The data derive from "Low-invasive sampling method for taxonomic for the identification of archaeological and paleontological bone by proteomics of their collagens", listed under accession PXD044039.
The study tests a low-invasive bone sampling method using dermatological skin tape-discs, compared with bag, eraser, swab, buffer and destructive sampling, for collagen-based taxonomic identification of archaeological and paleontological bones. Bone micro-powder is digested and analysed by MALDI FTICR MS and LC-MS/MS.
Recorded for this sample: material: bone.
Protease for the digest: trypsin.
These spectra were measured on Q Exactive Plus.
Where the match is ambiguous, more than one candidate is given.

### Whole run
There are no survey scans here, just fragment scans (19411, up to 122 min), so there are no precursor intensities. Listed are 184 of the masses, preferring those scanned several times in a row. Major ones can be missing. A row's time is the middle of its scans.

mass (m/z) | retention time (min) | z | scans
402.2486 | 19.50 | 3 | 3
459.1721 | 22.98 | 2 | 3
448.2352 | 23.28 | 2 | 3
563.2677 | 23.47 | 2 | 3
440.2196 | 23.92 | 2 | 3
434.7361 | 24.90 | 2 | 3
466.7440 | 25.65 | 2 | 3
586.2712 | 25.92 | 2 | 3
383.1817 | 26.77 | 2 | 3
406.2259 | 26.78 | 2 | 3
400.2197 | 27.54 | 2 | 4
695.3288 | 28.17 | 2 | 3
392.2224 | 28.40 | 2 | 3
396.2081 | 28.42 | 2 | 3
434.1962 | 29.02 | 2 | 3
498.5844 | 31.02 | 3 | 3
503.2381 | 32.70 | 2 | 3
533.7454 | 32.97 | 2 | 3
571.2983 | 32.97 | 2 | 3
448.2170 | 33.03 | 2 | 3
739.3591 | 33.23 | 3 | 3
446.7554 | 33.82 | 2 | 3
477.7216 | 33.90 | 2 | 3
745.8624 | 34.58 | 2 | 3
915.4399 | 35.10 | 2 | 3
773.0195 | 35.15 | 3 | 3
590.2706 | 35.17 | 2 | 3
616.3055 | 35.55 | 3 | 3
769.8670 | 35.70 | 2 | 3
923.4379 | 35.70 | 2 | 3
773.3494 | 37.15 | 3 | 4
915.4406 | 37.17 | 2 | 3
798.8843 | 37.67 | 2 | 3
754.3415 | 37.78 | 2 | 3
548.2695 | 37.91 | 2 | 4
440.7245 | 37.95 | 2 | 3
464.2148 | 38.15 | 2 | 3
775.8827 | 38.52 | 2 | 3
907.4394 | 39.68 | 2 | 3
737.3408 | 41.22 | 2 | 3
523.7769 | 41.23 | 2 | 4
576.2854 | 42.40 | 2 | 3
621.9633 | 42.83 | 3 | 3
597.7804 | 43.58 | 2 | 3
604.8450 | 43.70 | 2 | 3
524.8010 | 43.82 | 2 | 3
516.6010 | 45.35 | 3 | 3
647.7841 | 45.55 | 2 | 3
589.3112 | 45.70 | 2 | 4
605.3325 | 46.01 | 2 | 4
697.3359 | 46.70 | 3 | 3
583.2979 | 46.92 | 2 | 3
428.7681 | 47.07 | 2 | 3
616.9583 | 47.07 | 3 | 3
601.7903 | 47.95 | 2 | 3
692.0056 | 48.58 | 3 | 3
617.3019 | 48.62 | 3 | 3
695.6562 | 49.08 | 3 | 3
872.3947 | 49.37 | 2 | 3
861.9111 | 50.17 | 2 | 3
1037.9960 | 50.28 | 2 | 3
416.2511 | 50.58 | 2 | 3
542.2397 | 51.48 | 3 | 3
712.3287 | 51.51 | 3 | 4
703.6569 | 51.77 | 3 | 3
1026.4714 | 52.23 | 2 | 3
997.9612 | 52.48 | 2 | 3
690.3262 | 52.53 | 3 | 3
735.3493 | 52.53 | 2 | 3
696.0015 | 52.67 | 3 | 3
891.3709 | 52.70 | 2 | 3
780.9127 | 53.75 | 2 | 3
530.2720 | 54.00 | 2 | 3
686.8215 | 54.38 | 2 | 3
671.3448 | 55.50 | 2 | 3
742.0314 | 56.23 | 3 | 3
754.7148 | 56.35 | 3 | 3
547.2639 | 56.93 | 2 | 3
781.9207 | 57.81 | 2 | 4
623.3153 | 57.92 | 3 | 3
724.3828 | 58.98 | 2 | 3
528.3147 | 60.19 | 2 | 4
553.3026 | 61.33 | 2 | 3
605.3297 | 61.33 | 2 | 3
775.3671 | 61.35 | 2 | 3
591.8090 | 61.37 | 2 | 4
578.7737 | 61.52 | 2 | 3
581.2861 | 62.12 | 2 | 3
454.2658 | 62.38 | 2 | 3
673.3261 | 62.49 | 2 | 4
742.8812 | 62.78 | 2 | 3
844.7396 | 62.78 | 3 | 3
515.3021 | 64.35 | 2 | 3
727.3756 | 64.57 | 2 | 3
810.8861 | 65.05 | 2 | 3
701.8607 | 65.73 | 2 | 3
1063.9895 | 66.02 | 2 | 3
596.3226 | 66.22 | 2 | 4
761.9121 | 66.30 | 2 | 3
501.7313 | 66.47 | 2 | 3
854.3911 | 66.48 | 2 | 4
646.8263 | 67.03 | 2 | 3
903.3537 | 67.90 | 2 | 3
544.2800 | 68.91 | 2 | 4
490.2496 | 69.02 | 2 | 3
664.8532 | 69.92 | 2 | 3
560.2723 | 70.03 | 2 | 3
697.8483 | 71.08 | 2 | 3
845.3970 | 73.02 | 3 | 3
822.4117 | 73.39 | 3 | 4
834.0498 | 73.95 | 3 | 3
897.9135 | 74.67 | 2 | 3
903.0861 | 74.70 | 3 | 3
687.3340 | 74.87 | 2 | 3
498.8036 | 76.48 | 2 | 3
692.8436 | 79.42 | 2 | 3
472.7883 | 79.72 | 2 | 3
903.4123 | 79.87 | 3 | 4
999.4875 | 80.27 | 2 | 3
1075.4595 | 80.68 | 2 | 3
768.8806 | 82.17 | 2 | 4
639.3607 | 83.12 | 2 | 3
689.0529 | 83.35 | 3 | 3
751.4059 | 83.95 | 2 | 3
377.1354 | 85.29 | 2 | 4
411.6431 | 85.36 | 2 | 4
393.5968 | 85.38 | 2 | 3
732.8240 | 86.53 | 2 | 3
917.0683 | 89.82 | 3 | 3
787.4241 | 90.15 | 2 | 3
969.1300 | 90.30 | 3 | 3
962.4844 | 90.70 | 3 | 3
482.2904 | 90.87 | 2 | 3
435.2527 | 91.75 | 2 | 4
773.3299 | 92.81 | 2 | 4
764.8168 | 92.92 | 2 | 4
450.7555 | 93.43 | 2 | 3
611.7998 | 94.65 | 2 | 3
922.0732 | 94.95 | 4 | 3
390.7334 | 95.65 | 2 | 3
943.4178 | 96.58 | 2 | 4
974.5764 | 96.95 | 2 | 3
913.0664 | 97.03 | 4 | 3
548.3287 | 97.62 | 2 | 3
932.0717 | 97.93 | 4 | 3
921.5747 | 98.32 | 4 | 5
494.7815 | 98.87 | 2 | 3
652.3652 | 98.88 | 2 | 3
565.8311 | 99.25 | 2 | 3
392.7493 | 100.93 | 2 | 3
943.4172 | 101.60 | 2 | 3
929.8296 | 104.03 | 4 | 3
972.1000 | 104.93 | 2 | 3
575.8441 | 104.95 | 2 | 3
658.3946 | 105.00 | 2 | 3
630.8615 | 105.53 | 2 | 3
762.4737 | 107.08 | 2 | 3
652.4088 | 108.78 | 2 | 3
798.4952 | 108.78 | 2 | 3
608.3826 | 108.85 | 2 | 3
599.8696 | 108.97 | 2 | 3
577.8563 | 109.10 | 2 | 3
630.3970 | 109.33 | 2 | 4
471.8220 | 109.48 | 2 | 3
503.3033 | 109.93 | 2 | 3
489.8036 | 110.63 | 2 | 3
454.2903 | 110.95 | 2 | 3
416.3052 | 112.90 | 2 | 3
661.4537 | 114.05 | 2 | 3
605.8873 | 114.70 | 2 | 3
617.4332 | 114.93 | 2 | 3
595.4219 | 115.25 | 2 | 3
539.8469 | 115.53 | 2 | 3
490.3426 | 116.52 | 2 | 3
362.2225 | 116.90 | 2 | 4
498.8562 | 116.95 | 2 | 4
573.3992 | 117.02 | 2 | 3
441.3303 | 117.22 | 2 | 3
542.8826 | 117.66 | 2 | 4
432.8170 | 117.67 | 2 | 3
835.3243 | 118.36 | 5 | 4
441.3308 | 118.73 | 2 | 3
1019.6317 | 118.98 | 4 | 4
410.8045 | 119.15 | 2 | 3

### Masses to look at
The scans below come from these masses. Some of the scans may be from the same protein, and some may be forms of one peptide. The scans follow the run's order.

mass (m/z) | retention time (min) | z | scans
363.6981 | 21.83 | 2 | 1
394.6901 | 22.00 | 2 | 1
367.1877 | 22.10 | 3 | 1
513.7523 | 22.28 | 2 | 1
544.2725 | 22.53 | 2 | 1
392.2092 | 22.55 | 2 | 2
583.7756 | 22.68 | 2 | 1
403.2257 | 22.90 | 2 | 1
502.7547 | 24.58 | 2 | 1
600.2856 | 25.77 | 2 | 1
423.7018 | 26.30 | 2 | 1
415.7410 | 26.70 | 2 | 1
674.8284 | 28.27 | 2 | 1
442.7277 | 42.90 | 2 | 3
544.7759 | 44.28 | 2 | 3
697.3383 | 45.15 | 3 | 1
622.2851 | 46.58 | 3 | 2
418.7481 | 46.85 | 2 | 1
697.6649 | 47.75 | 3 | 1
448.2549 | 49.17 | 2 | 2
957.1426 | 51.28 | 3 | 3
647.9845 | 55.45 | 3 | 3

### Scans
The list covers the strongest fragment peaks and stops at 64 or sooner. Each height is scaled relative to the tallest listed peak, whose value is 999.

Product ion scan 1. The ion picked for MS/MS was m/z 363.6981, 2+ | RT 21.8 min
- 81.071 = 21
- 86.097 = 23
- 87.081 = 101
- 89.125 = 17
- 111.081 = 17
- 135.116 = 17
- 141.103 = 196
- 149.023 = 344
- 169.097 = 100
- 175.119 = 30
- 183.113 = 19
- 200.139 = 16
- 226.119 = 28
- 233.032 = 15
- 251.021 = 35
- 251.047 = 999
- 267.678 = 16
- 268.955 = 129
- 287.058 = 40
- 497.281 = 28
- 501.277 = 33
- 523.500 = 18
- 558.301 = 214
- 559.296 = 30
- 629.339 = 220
Peptide call: PAGPTGAR
Confidence in the match: high
Protein: Collagen alpha-1(I) chain (COL1A1, P02453, Bos taurus)
What each peak is: 141.103 (a2), 169.097 (b2), 175.119 (y1), 226.119 (b3), 501.277 (y5), 558.301 (y6), 629.339 (y7)

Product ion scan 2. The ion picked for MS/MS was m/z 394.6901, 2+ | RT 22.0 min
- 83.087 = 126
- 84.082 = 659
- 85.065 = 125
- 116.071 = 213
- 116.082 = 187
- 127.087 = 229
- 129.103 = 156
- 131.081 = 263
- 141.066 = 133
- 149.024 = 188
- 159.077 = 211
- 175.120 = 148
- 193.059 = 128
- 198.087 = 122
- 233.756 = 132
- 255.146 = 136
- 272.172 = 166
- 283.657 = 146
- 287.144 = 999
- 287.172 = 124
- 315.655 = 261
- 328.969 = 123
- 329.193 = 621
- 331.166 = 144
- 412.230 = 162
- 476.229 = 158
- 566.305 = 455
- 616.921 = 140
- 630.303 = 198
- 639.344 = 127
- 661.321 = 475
Peptide call: ASGPM[Oxidation]GPR
Confidence in the match: fairly high
Competing matches: ASGP[Oxidation]MGPR (very low)
The doubt is over which residue is modified.
Protein: Collagen alpha-1(I) chain (COL1A1, P02453, Bos taurus)
What each peak is, assuming the first: 131.081 (a2), 141.066 (b2-H2O), 159.077 (b2), 175.120 (y1), 198.087 (b3-H2O), 255.146 (y2-NH3), 272.172 (y2), 283.657 (y6-CH4SO²⁺), 287.144 (y5²⁺), 315.655 (y6²⁺), 329.193 (y3), 412.230 (y4-CH4SO), 476.229 (y4), 566.305 (y6-CH4SO), 630.303 (y6)

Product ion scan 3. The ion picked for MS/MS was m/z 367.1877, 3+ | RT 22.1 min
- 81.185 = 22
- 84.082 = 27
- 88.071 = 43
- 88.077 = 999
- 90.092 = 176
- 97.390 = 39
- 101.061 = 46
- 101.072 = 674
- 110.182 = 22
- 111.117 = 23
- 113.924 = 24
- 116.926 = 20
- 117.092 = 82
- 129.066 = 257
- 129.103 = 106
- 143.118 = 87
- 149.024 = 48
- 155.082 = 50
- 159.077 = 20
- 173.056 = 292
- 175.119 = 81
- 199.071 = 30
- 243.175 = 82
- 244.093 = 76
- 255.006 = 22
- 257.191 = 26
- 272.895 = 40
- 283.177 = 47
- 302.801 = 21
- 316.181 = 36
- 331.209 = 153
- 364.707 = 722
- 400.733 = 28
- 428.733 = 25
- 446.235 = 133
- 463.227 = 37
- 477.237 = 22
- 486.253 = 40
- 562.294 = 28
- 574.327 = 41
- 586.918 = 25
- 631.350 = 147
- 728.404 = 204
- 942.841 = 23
Peptide call: GADGAPGKDGVR
Confidence in the match: high
Protein: Collagen alpha-1(I) chain (COL1A1, P02453, Bos taurus)
What each peak is: 84.082 (imm K-NH3), 101.072 (a2), 129.066 (b2), 155.082 (internal-PG), 173.056 (internal-DG), 175.119 (y1), 244.093 (b3), 283.177 (internal-PGK), 316.181 (y6²⁺), 331.209 (y3), 364.707 (y7²⁺), 428.733 (y9²⁺), 446.235 (y4), 463.227 (b11²⁺), 477.237 (y10-H2O²⁺), 486.253 (y10²⁺), 574.327 (y5), 631.350 (y6), 728.404 (y7)

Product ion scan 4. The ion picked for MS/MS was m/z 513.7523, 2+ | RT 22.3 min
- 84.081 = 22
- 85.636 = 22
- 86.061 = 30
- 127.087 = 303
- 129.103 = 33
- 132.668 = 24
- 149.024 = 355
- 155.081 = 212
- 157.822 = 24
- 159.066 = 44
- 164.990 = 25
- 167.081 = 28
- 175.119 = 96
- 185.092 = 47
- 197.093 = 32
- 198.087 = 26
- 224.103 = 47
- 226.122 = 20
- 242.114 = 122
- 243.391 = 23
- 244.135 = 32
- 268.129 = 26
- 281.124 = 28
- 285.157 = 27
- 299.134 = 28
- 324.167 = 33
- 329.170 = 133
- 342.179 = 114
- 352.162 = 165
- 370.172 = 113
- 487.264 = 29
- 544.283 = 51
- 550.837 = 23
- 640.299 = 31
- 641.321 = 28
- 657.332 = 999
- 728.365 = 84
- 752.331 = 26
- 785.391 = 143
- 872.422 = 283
Peptide call: GPSGDQGPVGR
Confidence in the match: low
What each peak is: 127.087 (a2), 155.081 (b2), 175.119 (y1), 224.103 (b3-H2O), 242.114 (b3), 281.124 (b4-H2O), 299.134 (b4), 728.365 (y7), 785.391 (y8), 872.422 (y9)

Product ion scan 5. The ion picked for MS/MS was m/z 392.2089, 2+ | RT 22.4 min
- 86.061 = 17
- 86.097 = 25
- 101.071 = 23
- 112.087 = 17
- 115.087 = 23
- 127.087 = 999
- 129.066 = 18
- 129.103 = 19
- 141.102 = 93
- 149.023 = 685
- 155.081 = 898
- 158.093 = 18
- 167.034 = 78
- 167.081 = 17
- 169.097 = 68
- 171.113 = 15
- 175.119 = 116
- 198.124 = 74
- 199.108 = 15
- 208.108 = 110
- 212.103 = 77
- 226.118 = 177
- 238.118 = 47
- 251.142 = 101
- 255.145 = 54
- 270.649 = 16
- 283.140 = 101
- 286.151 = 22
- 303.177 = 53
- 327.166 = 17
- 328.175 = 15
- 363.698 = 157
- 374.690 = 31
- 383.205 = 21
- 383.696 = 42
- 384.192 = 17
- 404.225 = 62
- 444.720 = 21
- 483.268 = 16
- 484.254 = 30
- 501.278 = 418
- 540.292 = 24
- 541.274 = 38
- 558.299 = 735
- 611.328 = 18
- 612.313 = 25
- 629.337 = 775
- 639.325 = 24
Relative to scan 1, the neutral mass is about 57.02 Da heavier. Recurring here: that scan's y1, y5, y6 and y7. Shifted by that mass: that scan's b2 to 226.118 (b3 here), b3 to 283.140 (b4 here).
Peptide call: GPAGPTGAR
Confidence in the match: high
Protein: Collagen alpha-1(I) chain (COL1A1, P02453, Bos taurus)
What each peak is: 101.071 (internal-AG-CO), 112.087 (imm R-NH3), 127.087 (a2), 129.066 (internal-AG), 141.102 (internal-PA-CO), 155.081 (b2), 158.093 (y1-NH3), 169.097 (internal-PA), 171.113 (internal-PT-CO), 175.119 (y1), 198.124 (a3), 199.108 (internal-PT), 208.108 (b3-H2O), 226.118 (b3), 251.142 (y5²⁺), 255.145 (a4), 270.649 (y6-H2O²⁺), 283.140 (b4), 286.151 (y3-NH3), 303.177 (y3), 327.166 (internal-AGPT), 363.698 (y8²⁺), 383.205 (precursor-H2O²⁺), 383.696 (precursor-NH3²⁺), 404.225 (y4), 483.268 (y5-H2O), 484.254 (y5-NH3), 501.278 (y5), 540.292 (y6-H2O), 541.274 (y6-NH3), 558.299 (y6), 611.328 (y7-H2O), 612.313 (y7-NH3), 629.337 (y7)

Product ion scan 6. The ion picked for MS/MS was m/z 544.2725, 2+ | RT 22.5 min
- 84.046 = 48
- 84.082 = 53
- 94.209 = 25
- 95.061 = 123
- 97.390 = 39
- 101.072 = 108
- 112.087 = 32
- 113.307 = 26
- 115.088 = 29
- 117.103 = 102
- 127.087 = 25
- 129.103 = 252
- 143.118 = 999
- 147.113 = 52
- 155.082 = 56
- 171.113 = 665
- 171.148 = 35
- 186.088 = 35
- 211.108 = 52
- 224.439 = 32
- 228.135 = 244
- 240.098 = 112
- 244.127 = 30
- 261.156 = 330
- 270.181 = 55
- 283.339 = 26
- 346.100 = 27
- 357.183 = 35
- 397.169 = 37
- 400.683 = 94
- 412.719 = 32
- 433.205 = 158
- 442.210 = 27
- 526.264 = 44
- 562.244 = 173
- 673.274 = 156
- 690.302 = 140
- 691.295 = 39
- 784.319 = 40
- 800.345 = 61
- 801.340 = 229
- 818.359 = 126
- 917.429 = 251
Peptide call: AVVQQEGDNK
Confidence in the match: high
Protein: Fatty acid-binding protein, liver (FABP1, P80425, Bos taurus)
What each peak is: 84.046 (imm E-H2O), 84.082 (imm K-NH3), 101.072 (imm Q), 129.103 (y1-H2O), 143.118 (a2), 147.113 (y1), 171.113 (b2), 228.135 (internal-VQ), 244.127 (y2-NH3), 261.156 (y2), 270.181 (b3), 400.683 (y7-H2O²⁺), 433.205 (y4), 562.244 (y5), 673.274 (y6-NH3), 690.302 (y6), 800.345 (y7-H2O), 801.340 (y7-NH3), 818.359 (y7), 917.429 (y8)

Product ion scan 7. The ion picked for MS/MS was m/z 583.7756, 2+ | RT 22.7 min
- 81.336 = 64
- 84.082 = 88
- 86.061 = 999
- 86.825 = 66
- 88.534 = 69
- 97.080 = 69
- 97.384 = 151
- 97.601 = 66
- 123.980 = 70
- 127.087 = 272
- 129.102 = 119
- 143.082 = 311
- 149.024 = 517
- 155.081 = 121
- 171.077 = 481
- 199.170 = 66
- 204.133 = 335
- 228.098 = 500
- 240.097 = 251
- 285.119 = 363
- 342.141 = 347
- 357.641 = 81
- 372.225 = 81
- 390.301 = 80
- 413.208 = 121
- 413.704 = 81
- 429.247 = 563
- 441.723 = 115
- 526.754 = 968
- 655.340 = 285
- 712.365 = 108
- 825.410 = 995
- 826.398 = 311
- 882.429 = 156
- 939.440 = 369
Peptide call: GGP[Oxidation]GGP[Oxidation]GP[Oxidation]P[Oxidation]GPAGK
Confidence in the match: fairly high
Protein: Collagen type III alpha 1 chain (COL3A1, A0A9L0T3T3, Equus caballus)
What each peak is: 84.082 (imm K-NH3), 127.087 (internal-GP-CO), 129.102 (y1-H2O), 143.082 (internal-GP[Oxidation]-CO), 155.081 (internal-GP), 171.077 (internal-GP[Oxidation]), 204.133 (y2), 228.098 (b3), 285.119 (b4), 342.141 (b5), 372.225 (y4), 413.208 (y9²⁺), 429.247 (y5), 441.723 (y10²⁺), 526.754 (y12²⁺), 655.340 (y7), 712.365 (y8), 825.410 (y9), 882.429 (y10), 939.440 (y11)

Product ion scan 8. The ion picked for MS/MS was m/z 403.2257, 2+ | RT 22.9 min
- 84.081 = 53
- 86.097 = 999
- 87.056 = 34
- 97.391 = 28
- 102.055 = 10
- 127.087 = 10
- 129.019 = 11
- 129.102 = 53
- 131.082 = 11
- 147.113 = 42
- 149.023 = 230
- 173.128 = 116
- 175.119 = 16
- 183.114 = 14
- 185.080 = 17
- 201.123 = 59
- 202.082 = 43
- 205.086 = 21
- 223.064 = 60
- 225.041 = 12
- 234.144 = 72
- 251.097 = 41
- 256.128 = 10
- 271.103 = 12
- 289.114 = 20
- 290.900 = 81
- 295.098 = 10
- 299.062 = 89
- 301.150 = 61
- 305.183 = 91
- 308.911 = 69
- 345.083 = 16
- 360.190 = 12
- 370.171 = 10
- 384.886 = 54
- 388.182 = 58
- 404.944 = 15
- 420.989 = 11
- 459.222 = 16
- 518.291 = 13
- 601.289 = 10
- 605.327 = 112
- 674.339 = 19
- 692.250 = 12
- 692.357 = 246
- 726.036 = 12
Peptide call: ISSNVASK
Confidence in the match: low
Competing matches: LSSNVASK (low)
The sequence fits with Ile and with Leu.
Protein: Keratin, type II cytoskeletal 2 epidermal (KRT2, P35908, Homo sapiens) (or a close relative), a common contaminant
What each peak is, assuming the first: 84.081 (imm K-NH3), 86.097 (imm L/I), 87.056 (imm N), 129.102 (y1-H2O), 147.113 (y1), 173.128 (a2), 183.114 (b2-H2O), 201.123 (b2), 202.082 (internal-SN), 234.144 (y2), 271.103 (internal-SSN-H2O), 289.114 (internal-SSN), 301.150 (internal-SNV), 305.183 (y3), 388.182 (internal-SSNV), 518.291 (y5), 605.327 (y6), 692.357 (y7)

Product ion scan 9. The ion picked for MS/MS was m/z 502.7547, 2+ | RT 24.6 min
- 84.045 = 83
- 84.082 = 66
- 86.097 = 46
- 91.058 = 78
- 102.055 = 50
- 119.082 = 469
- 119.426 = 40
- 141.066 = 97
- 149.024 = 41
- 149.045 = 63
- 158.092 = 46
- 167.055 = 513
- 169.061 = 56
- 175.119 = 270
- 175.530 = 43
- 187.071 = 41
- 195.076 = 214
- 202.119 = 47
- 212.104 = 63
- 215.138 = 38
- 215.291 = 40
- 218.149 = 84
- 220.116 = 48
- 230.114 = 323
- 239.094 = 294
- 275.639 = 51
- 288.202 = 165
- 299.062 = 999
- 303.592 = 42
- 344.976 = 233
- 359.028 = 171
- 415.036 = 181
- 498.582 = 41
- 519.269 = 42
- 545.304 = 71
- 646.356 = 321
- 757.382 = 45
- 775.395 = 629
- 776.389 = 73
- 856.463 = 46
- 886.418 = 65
Peptide call: TQETQEIR
Confidence in the match: low
Competing matches: TQETQQ[Deamidated]IR (very low); TQETQ[Deamidated]QIR (very low)
What each peak is, assuming the first: 84.045 (imm E-H2O), 86.097 (imm L/I), 102.055 (imm E), 158.092 (y1-NH3), 175.119 (y1), 202.119 (a2), 212.104 (b2-H2O), 230.114 (b2), 288.202 (y2), 545.304 (y4), 646.356 (y5), 757.382 (y6-H2O), 775.395 (y6)

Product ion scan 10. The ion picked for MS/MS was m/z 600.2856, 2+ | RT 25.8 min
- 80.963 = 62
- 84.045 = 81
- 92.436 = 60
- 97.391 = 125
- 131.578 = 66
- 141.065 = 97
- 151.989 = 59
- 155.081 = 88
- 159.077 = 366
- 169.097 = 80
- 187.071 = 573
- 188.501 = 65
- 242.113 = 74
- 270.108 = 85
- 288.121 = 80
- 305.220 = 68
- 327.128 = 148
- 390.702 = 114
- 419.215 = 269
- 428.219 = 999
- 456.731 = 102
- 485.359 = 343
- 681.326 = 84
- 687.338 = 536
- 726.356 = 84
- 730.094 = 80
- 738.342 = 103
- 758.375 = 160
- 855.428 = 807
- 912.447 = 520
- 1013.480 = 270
Peptide call: GETGPQ[Deamidated]GPRGDK
Confidence in the match: low
Protein: Collagen type III alpha 1 chain (COL3A1, A0A452QPQ3, Ursus americanus), if the peptide is right
What each peak is: 84.045 (imm E-H2O), 155.081 (internal-GP), 159.077 (a2), 187.071 (b2), 270.108 (b3-H2O), 288.121 (b3), 327.128 (b4-H2O), 419.215 (y8-H2O²⁺), 428.219 (y8²⁺), 456.731 (y9²⁺), 758.375 (y7), 855.428 (y8), 912.447 (y9)

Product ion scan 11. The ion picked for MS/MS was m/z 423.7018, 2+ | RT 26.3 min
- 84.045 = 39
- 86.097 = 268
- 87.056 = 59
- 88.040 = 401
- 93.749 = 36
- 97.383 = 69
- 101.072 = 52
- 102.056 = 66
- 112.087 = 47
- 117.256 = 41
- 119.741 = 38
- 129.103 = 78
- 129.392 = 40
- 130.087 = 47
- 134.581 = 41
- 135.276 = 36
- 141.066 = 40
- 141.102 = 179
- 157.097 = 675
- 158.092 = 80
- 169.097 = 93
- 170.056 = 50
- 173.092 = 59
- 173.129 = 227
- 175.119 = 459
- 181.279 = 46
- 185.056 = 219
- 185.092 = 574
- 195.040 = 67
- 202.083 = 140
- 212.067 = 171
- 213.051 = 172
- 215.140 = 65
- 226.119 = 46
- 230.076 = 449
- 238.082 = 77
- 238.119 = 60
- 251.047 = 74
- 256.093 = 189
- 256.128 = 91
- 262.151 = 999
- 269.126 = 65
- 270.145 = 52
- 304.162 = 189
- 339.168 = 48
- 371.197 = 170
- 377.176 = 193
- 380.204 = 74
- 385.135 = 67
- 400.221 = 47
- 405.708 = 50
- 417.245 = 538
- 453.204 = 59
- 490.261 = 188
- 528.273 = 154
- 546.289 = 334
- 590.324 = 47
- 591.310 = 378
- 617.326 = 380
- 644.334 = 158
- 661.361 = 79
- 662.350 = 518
Peptide call: DNAELER
Confidence in the match: high
Protein: Keratin, type I cuticular Ha3-II (LOC100516036, A0A4X1UAX2, Sus scrofa) (or a close relative)
What each peak is: 84.045 (imm E-H2O), 86.097 (imm L/I), 87.056 (imm N), 88.040 (a1), 102.056 (imm E), 112.087 (imm R-NH3), 158.092 (y1-NH3), 175.119 (y1), 202.083 (a2), 212.067 (b2-H2O), 213.051 (b2-NH3), 230.076 (b2), 304.162 (y2), 400.221 (y3-NH3), 417.245 (y3), 528.273 (y4-H2O), 546.289 (y4), 617.326 (y5)

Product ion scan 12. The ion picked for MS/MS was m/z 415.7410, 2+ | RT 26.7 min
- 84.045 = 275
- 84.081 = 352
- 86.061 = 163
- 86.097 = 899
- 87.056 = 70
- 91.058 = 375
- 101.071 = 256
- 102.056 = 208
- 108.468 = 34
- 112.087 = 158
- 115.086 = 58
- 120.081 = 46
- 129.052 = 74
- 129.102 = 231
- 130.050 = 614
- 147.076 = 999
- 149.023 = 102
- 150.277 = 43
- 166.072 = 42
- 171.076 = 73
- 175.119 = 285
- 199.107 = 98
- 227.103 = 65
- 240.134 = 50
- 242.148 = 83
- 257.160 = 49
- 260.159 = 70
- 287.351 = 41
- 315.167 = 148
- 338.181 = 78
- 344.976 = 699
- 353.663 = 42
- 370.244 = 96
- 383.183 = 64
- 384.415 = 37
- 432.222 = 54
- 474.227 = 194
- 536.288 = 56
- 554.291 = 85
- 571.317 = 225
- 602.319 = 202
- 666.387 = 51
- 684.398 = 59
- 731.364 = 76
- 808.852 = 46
Peptide call: KQISNLQ
Confidence in the match: fairly high
Protein: Keratin, type II cytoskeletal 1 (KRT1, P04264, Homo sapiens) (or a close relative), a common contaminant
What each peak is: 84.045 (imm Q-NH3), 84.081 (imm K-NH3), 86.097 (imm L/I), 87.056 (imm N), 101.071 (imm Q), 130.050 (y1-NH3), 147.076 (y1), 240.134 (b2-NH3), 242.148 (y2-H2O), 257.160 (b2), 260.159 (y2), 315.167 (internal-ISN), 370.244 (b3), 554.291 (b5-NH3), 571.317 (b5), 666.387 (b6-H2O), 684.398 (b6)

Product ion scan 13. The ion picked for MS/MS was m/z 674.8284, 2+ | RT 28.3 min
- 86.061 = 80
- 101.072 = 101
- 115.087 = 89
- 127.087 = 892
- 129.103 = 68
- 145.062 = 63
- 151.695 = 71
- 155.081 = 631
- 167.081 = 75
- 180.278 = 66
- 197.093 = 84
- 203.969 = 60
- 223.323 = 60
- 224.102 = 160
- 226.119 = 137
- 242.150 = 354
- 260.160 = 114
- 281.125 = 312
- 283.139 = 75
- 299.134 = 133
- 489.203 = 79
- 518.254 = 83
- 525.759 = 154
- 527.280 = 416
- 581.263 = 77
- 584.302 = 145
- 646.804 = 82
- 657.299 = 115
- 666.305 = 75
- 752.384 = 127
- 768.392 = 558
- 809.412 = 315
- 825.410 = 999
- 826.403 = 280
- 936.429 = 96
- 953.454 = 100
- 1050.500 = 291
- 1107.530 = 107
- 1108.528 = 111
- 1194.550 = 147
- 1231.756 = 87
Peptide call: GPSGPQGPSGPP[Oxidation]GP[Oxidation]K
Confidence in the match: medium
Protein: Collagen alpha-1(I) chain (COL1A1, P02453, Bos taurus), if the peptide is right
What each peak is: 101.072 (imm Q), 127.087 (a2), 129.103 (y1-H2O), 145.062 (internal-SG), 155.081 (b2), 224.102 (b3-H2O), 226.119 (internal-PQ), 242.150 (y2-H2O), 260.160 (y2), 281.125 (b4-H2O), 283.139 (internal-GPQ), 299.134 (b4), 525.759 (y11²⁺), 527.280 (y5), 581.263 (b7), 584.302 (y6), 666.305 (precursor-NH3²⁺), 768.392 (y8), 825.410 (y9), 936.429 (y10-NH3), 953.454 (y10), 1107.530 (y12), 1108.528 (y12 iso1)

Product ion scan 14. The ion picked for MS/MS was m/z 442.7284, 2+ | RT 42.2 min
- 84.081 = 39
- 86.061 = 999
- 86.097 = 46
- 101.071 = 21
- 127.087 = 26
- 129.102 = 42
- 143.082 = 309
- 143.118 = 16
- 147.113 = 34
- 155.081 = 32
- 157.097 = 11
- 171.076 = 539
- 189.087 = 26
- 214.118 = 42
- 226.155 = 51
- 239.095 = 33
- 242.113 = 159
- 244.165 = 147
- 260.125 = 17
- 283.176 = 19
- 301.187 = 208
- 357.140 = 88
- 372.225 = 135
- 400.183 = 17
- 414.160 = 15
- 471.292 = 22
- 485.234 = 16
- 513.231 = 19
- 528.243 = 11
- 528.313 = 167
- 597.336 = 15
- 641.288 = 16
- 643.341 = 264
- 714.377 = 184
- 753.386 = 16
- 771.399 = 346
Peptide call: PGSDGVAGPK
Confidence in the match: high
Protein: Collagen type I alpha 1 chain (COL1A1, A0A452FHU9, Capra hircus)
What each peak is: 84.081 (imm K-NH3), 127.087 (a2), 129.102 (y1-H2O), 147.113 (y1), 155.081 (b2), 214.118 (a3), 226.155 (y2-H2O), 242.113 (b3), 244.165 (y2), 283.176 (y3-H2O), 301.187 (y3), 357.140 (b4), 372.225 (y4), 414.160 (b5), 471.292 (y5), 485.234 (a6), 513.231 (b6), 528.313 (y6), 641.288 (b8), 643.341 (y7)

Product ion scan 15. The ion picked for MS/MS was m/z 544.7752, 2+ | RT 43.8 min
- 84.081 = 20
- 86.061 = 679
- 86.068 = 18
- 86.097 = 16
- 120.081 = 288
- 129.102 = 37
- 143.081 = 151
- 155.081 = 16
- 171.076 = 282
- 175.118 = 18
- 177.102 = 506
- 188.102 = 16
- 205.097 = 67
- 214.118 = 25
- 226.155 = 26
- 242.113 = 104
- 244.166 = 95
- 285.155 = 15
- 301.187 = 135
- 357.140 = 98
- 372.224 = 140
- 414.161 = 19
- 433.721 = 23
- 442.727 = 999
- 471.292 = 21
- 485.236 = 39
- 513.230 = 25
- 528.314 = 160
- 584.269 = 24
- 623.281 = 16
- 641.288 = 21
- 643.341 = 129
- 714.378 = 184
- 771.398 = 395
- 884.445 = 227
Against scan 14, this peptide measures about 204.09 Da heavier. Recurring here: scan 14's y2, y3, y4, y5, y6 and y7.
Peptide call: GFPGSDGVAGPK
Confidence in the match: high
Protein: Collagen type I alpha 1 chain (COL1A1, A0A452FHU9, Capra hircus)
What each peak is: 84.081 (imm K-NH3), 120.081 (imm F), 129.102 (y1-H2O), 155.081 (internal-PG), 177.102 (a2), 205.097 (b2), 226.155 (y2-H2O), 242.113 (internal-PGS), 244.166 (y2), 285.155 (internal-GVAG), 301.187 (y3), 357.140 (internal-PGSD), 372.224 (y4), 414.161 (internal-PGSDG), 433.721 (y10-H2O²⁺), 442.727 (y10²⁺), 471.292 (y5), 513.230 (internal-PGSDGV), 528.314 (y6), 643.341 (y7), 884.445 (y10)

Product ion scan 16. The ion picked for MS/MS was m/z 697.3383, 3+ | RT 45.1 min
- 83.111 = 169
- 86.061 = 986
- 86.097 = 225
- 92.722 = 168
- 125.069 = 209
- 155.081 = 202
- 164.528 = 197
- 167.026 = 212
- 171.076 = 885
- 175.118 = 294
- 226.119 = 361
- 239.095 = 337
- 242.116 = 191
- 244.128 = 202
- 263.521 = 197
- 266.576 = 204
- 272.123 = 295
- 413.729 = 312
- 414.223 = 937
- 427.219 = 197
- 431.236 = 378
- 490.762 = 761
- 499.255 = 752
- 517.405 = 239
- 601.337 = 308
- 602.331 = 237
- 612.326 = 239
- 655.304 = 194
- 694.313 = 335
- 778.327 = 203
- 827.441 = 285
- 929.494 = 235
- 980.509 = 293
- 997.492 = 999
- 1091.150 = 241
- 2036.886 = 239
Peptide call: GSPGSDGPAGAPGTPGPQGIAGQR at M+1
Confidence in the match: fairly high
Protein: Collagen alpha-1(I) chain (COL1A1, A0A250Y7T0, Castor canadensis)
What each peak is: 86.097 (imm L/I), 175.118 (y1), 226.119 (internal-GPA), 242.116 (b3), 413.729 (y8²⁺), 431.236 (y4), 490.762 (y10²⁺), 601.337 (y6), 980.509 (y10)

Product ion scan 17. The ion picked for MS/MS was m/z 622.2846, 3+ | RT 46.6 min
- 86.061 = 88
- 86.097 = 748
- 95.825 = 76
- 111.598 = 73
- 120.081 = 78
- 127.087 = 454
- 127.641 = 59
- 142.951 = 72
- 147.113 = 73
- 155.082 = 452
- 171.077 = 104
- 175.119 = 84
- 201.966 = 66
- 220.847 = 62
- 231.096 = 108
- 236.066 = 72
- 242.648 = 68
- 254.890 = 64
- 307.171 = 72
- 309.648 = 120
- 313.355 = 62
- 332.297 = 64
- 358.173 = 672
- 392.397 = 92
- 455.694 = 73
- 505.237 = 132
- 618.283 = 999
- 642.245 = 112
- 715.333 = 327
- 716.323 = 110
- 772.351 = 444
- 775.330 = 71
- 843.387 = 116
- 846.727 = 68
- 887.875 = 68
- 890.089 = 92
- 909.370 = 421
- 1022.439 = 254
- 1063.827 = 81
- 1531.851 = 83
Peptide call: GPP[Oxidation]GP[Oxidation]M[Oxidation]GPP[Oxidation]GLAGPP[Oxidation]GESGR
Confidence in the match: very low
Competing matches: GP[Oxidation]P[Oxidation]GPM[Oxidation]GPP[Oxidation]GLAGPP[Oxidation]GESGR (very low); GP[Oxidation]P[Oxidation]GP[Oxidation]MGPP[Oxidation]GLAGPP[Oxidation]GESGR (very low)
The doubt is over which residue is modified.
Protein: Collagen alpha-1(I) chain (COL1A1, P02453, Bos taurus), if the peptide is right
What each peak is, assuming the first: 86.097 (imm L/I), 127.087 (a2), 155.082 (b2), 171.077 (internal-P[Oxidation]G), 175.119 (y1), 309.648 (y6²⁺), 358.173 (y7²⁺), 505.237 (y5), 618.283 (y6), 642.245 (b7), 715.333 (y7), 772.351 (y8), 843.387 (y9), 909.370 (b10)

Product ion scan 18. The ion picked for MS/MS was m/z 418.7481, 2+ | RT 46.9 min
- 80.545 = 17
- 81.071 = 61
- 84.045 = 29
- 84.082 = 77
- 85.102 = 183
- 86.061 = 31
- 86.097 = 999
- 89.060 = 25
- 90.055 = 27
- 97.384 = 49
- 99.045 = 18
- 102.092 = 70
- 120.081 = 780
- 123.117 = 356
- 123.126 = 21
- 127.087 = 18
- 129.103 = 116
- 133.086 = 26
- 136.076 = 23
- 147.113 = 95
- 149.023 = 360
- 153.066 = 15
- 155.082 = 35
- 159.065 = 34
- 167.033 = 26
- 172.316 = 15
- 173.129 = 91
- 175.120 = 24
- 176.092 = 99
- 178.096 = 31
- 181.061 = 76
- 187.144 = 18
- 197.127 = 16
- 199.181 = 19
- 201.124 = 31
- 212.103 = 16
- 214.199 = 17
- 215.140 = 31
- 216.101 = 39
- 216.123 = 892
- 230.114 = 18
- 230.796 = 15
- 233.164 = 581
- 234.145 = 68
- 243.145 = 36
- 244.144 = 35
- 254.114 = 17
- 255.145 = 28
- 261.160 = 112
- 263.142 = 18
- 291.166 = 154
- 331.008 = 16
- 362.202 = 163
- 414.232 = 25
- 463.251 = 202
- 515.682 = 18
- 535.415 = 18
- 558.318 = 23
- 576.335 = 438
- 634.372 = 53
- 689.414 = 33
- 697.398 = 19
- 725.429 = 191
Peptide call: FIITAGSK
Confidence in the match: high
Protein: Fatty acid-binding protein, liver (FABP1, P80425, Bos taurus)
What each peak is: 84.082 (imm K-NH3), 86.097 (imm L/I), 120.081 (imm F), 129.103 (y1-H2O), 147.113 (y1), 187.144 (internal-IT-CO), 197.127 (internal-IT-H2O), 212.103 (internal-TAG-H2O), 215.140 (internal-IT), 230.114 (internal-TAG), 233.164 (a2), 234.145 (y2), 261.160 (b2), 291.166 (y3), 362.202 (y4), 463.251 (y5), 576.335 (y6), 689.414 (y7)

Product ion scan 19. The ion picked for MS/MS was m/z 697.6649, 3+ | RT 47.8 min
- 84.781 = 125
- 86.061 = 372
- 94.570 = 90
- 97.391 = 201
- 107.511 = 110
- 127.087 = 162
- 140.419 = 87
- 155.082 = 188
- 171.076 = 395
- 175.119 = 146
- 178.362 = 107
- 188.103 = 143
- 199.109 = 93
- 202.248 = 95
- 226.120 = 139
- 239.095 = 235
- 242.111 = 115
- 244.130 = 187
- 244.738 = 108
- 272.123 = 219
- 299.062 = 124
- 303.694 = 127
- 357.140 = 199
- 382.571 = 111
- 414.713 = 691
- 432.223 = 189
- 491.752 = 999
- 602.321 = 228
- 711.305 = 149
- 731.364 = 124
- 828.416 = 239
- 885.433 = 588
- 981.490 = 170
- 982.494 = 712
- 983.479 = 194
Peptide call: GSPGSDGPAGAPGTPGPQ[Deamidated]GIAGQ[Deamidated]R
Confidence in the match: fairly high
Protein: Collagen alpha-1(I) chain (COL1A1, A0A250Y7T0, Castor canadensis)
What each peak is: 127.087 (internal-PG-CO), 155.082 (internal-PG), 175.119 (y1), 199.109 (internal-TP), 242.111 (b3), 357.140 (internal-PGSD), 414.713 (y8²⁺), 432.223 (y4), 491.752 (y10²⁺), 602.321 (y6), 731.364 (y7), 828.416 (y8), 885.433 (y9), 982.494 (y10)

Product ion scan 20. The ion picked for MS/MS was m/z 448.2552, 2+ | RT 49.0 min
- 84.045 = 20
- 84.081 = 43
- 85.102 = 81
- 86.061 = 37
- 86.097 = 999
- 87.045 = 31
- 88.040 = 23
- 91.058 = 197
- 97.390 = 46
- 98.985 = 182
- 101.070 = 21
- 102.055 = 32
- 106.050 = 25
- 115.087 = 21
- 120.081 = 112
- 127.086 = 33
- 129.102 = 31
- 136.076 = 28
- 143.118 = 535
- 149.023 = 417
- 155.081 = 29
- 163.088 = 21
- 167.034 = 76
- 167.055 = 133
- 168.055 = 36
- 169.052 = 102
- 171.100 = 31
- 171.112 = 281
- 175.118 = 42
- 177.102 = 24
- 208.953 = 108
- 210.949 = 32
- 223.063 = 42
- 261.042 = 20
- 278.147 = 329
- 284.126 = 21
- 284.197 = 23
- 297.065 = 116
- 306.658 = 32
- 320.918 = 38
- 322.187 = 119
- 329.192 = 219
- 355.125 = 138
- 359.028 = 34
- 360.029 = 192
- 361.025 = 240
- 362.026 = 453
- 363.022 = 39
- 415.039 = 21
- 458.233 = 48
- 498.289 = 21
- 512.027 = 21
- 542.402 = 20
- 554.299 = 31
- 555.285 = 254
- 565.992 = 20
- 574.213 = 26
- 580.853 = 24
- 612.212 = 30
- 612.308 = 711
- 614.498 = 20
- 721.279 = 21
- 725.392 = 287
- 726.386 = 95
Peptide call: GLLGEPGPR
Confidence in the match: low
Competing matches: GLLGPEGPR (very low)
The peaks leave doubt about the order of one residue pair.
Protein: LOW QUALITY PROTEIN: collagen alpha-3(IV) chain (COL4A3, A0A384C1S4, Ursus maritimus), if the peptide is right
What each peak is, assuming the first: 84.045 (imm E-H2O), 86.097 (imm L/I), 102.055 (imm E), 127.086 (internal-PG-CO), 143.118 (a2), 155.081 (internal-PG), 171.112 (b2), 175.118 (y1), 278.147 (y5²⁺), 284.197 (b3), 306.658 (y6²⁺), 329.192 (y3), 555.285 (y5), 612.308 (y6), 725.392 (y7)

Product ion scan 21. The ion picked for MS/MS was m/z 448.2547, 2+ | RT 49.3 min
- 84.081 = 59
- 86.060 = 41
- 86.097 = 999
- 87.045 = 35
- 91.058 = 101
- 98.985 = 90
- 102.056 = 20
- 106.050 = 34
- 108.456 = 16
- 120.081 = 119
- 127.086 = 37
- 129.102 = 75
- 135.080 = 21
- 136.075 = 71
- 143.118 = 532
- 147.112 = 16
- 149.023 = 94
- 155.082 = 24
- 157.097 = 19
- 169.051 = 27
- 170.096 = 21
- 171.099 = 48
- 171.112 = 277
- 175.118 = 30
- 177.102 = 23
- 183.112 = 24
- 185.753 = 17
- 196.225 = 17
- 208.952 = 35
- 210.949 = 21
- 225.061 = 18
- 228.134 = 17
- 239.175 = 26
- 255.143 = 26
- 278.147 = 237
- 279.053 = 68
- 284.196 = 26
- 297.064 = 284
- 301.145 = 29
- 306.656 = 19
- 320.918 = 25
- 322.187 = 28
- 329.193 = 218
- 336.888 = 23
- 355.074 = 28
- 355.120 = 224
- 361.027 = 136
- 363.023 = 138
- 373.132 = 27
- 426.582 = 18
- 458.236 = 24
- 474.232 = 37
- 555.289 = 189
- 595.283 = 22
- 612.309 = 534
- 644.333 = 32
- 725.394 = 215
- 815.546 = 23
Peptide call: GLLGEPGPR
Confidence in the match: low
Competing matches: GLLGPEGPR (low)
The peaks leave doubt about the order of one residue pair.
Protein: LOW QUALITY PROTEIN: collagen alpha-3(IV) chain (COL4A3, A0A384C1S4, Ursus maritimus), if the peptide is right
What each peak is, assuming the first: 86.097 (imm L/I), 102.056 (imm E), 127.086 (internal-PG-CO), 143.118 (a2), 155.082 (internal-PG), 171.112 (b2), 175.118 (y1), 255.143 (y2-NH3), 278.147 (y5²⁺), 284.196 (b3), 306.656 (y6²⁺), 329.193 (y3), 555.289 (y5), 595.283 (y6-NH3), 612.309 (y6), 725.394 (y7)

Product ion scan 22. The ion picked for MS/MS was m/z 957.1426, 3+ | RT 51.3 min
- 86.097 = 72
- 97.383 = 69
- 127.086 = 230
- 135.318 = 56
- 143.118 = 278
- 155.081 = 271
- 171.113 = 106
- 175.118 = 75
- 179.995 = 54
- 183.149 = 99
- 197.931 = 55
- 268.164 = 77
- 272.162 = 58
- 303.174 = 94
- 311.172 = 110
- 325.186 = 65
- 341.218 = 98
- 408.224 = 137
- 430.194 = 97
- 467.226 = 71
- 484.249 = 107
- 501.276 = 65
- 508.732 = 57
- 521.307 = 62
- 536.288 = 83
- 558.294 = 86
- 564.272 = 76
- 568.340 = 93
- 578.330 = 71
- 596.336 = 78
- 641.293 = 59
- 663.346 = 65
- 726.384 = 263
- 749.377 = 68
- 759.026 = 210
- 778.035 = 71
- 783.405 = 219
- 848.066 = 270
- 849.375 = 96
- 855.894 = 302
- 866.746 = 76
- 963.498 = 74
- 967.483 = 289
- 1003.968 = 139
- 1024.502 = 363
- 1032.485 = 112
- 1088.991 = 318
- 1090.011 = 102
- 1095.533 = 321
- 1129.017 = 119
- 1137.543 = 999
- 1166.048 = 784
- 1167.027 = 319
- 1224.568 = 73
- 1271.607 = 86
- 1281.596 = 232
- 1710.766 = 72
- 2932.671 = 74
Relative to scan 5, the neutral mass is about 2086.00 Da heavier. The peaks in common include that scan's y1, y3, y5 and y6.
Peptide call: GLTGPIGPP[Oxidation]GP[Oxidation]AGAP[Oxidation]GDKGEAGPSGPAGPTGAR
Confidence in the match: medium
Protein: Collagen alpha-1(I) chain (COL1A1, P02453, Bos taurus), if the peptide is right
What each peak is: 86.097 (imm L/I), 127.086 (internal-GP-CO), 143.118 (a2), 155.081 (internal-GP), 171.113 (b2), 175.118 (y1), 268.164 (internal-GPI), 272.162 (b3), 303.174 (y3), 311.172 (b4-H2O), 325.186 (internal-GPIG), 408.224 (b5-H2O), 430.194 (internal-DKGE), 484.249 (y11²⁺), 501.276 (y5), 521.307 (b6-H2O), 558.294 (y6), 568.340 (a7), 578.330 (b7-H2O), 596.336 (b7), 726.384 (y8), 783.405 (y9), 866.746 (y30³⁺), 967.483 (y11), 1003.968 (y23²⁺), 1024.502 (y12), 1032.485 (y24²⁺), 1088.991 (y25²⁺), 1095.533 (y13), 1129.017 (y26-NH3²⁺), 1137.543 (y26²⁺), 1166.048 (y27²⁺), 1224.568 (y14), 1281.596 (y15)

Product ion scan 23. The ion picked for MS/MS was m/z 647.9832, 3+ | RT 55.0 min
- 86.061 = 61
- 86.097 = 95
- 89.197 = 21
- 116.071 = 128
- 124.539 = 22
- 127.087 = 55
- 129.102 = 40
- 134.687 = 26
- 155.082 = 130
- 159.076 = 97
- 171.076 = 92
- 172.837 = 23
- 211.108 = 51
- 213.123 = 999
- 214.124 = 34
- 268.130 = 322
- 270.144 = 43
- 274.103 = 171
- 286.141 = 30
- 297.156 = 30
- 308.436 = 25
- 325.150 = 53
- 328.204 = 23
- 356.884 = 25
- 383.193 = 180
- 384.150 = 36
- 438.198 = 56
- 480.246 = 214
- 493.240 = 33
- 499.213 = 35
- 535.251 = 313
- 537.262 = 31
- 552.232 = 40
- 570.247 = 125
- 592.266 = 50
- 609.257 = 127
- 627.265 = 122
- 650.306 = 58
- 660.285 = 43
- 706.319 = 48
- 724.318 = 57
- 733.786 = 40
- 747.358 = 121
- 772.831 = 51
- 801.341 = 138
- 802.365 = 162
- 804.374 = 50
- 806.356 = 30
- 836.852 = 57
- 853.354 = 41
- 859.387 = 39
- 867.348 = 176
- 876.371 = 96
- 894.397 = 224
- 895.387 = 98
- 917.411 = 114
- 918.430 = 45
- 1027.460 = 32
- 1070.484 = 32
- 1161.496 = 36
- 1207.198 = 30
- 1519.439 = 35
Peptide call: unassigned

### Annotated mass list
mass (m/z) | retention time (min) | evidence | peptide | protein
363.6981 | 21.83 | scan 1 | PAGPTGAR | COL1A1
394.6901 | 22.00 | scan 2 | ASGPM[Oxidation]GPR (site uncertain) | COL1A1
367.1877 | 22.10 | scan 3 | GADGAPGKDGVR | COL1A1
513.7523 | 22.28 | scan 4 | GPSGDQGPVGR (only a guess) | -
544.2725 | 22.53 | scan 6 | AVVQQEGDNK | FABP1
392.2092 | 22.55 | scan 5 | GPAGPTGAR | COL1A1
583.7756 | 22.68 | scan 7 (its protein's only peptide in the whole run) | GGP[Oxidation]GGP[Oxidation]GP[Oxidation]P[Oxidation]GPAGK | COL3A1 (rests on one peptide)
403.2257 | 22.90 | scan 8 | ISSNVASK (I or L uncertain) | KRT2 of Homo sapiens (or a close relative), a contaminant
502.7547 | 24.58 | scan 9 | TQETQEIR (uncertain) | -
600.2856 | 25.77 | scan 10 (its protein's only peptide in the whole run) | GETGPQ[Deamidated]GPRGDK (only a guess) | COL3A1, if the peptide is right (rests on one peptide)
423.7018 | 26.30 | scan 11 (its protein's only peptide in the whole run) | DNAELER | Keratin, type I cuticular Ha3-II (A0A4X1UAX2) (or a close relative) (rests on one peptide)
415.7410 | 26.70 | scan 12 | KQISNLQ | KRT1 of Homo sapiens (or a close relative), a contaminant
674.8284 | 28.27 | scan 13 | GPSGPQGPSGPP[Oxidation]GP[Oxidation]K (uncertain) | COL1A1, if the peptide is right
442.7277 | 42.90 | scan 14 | PGSDGVAGPK | COL1A1
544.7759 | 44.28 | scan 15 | GFPGSDGVAGPK | COL1A1
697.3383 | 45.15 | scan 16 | GSPGSDGPAGAPGTPGPQGIAGQR at M+1 | COL1A1
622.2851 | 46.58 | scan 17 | GPP[Oxidation]GP[Oxidation]M[Oxidation]GPP[Oxidation]GLAGPP[Oxidation]GESGR (only a guess) | COL1A1, if the peptide is right
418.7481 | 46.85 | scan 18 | FIITAGSK | FABP1
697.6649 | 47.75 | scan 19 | GSPGSDGPAGAPGTPGPQ[Deamidated]GIAGQ[Deamidated]R | COL1A1
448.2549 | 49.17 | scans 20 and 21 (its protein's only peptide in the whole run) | GLLGEPGPR (uncertain) | COL4A3, if the peptide is right (rests on one peptide)
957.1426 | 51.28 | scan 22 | GLTGPIGPP[Oxidation]GP[Oxidation]AGAP[Oxidation]GDKGEAGPSGPAGPTGAR (uncertain) | COL1A1, if the peptide is right
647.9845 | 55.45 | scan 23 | unlabelled | -

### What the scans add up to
- Scans 1, 2, 3 and 5: 4 peptides of Collagen alpha-1(I) chain (COL1A1, P02453, Bos taurus). These scans cover residues 212-219, 751-762 and 787-795 of its 1463 residues. Scans 13, 17 and 22 may belong here too.
- Scans 6 and 18: 2 peptides of Fatty acid-binding protein, liver (FABP1, P80425, Bos taurus). These scans cover residues 50-57 and 81-90 of its 127 residues.
- Scans 14 and 15: 2 peptides of Collagen type I alpha 1 chain (COL1A1, A0A452FHU9, Capra hircus). These scans cover residues 493-504 of its 1463 residues.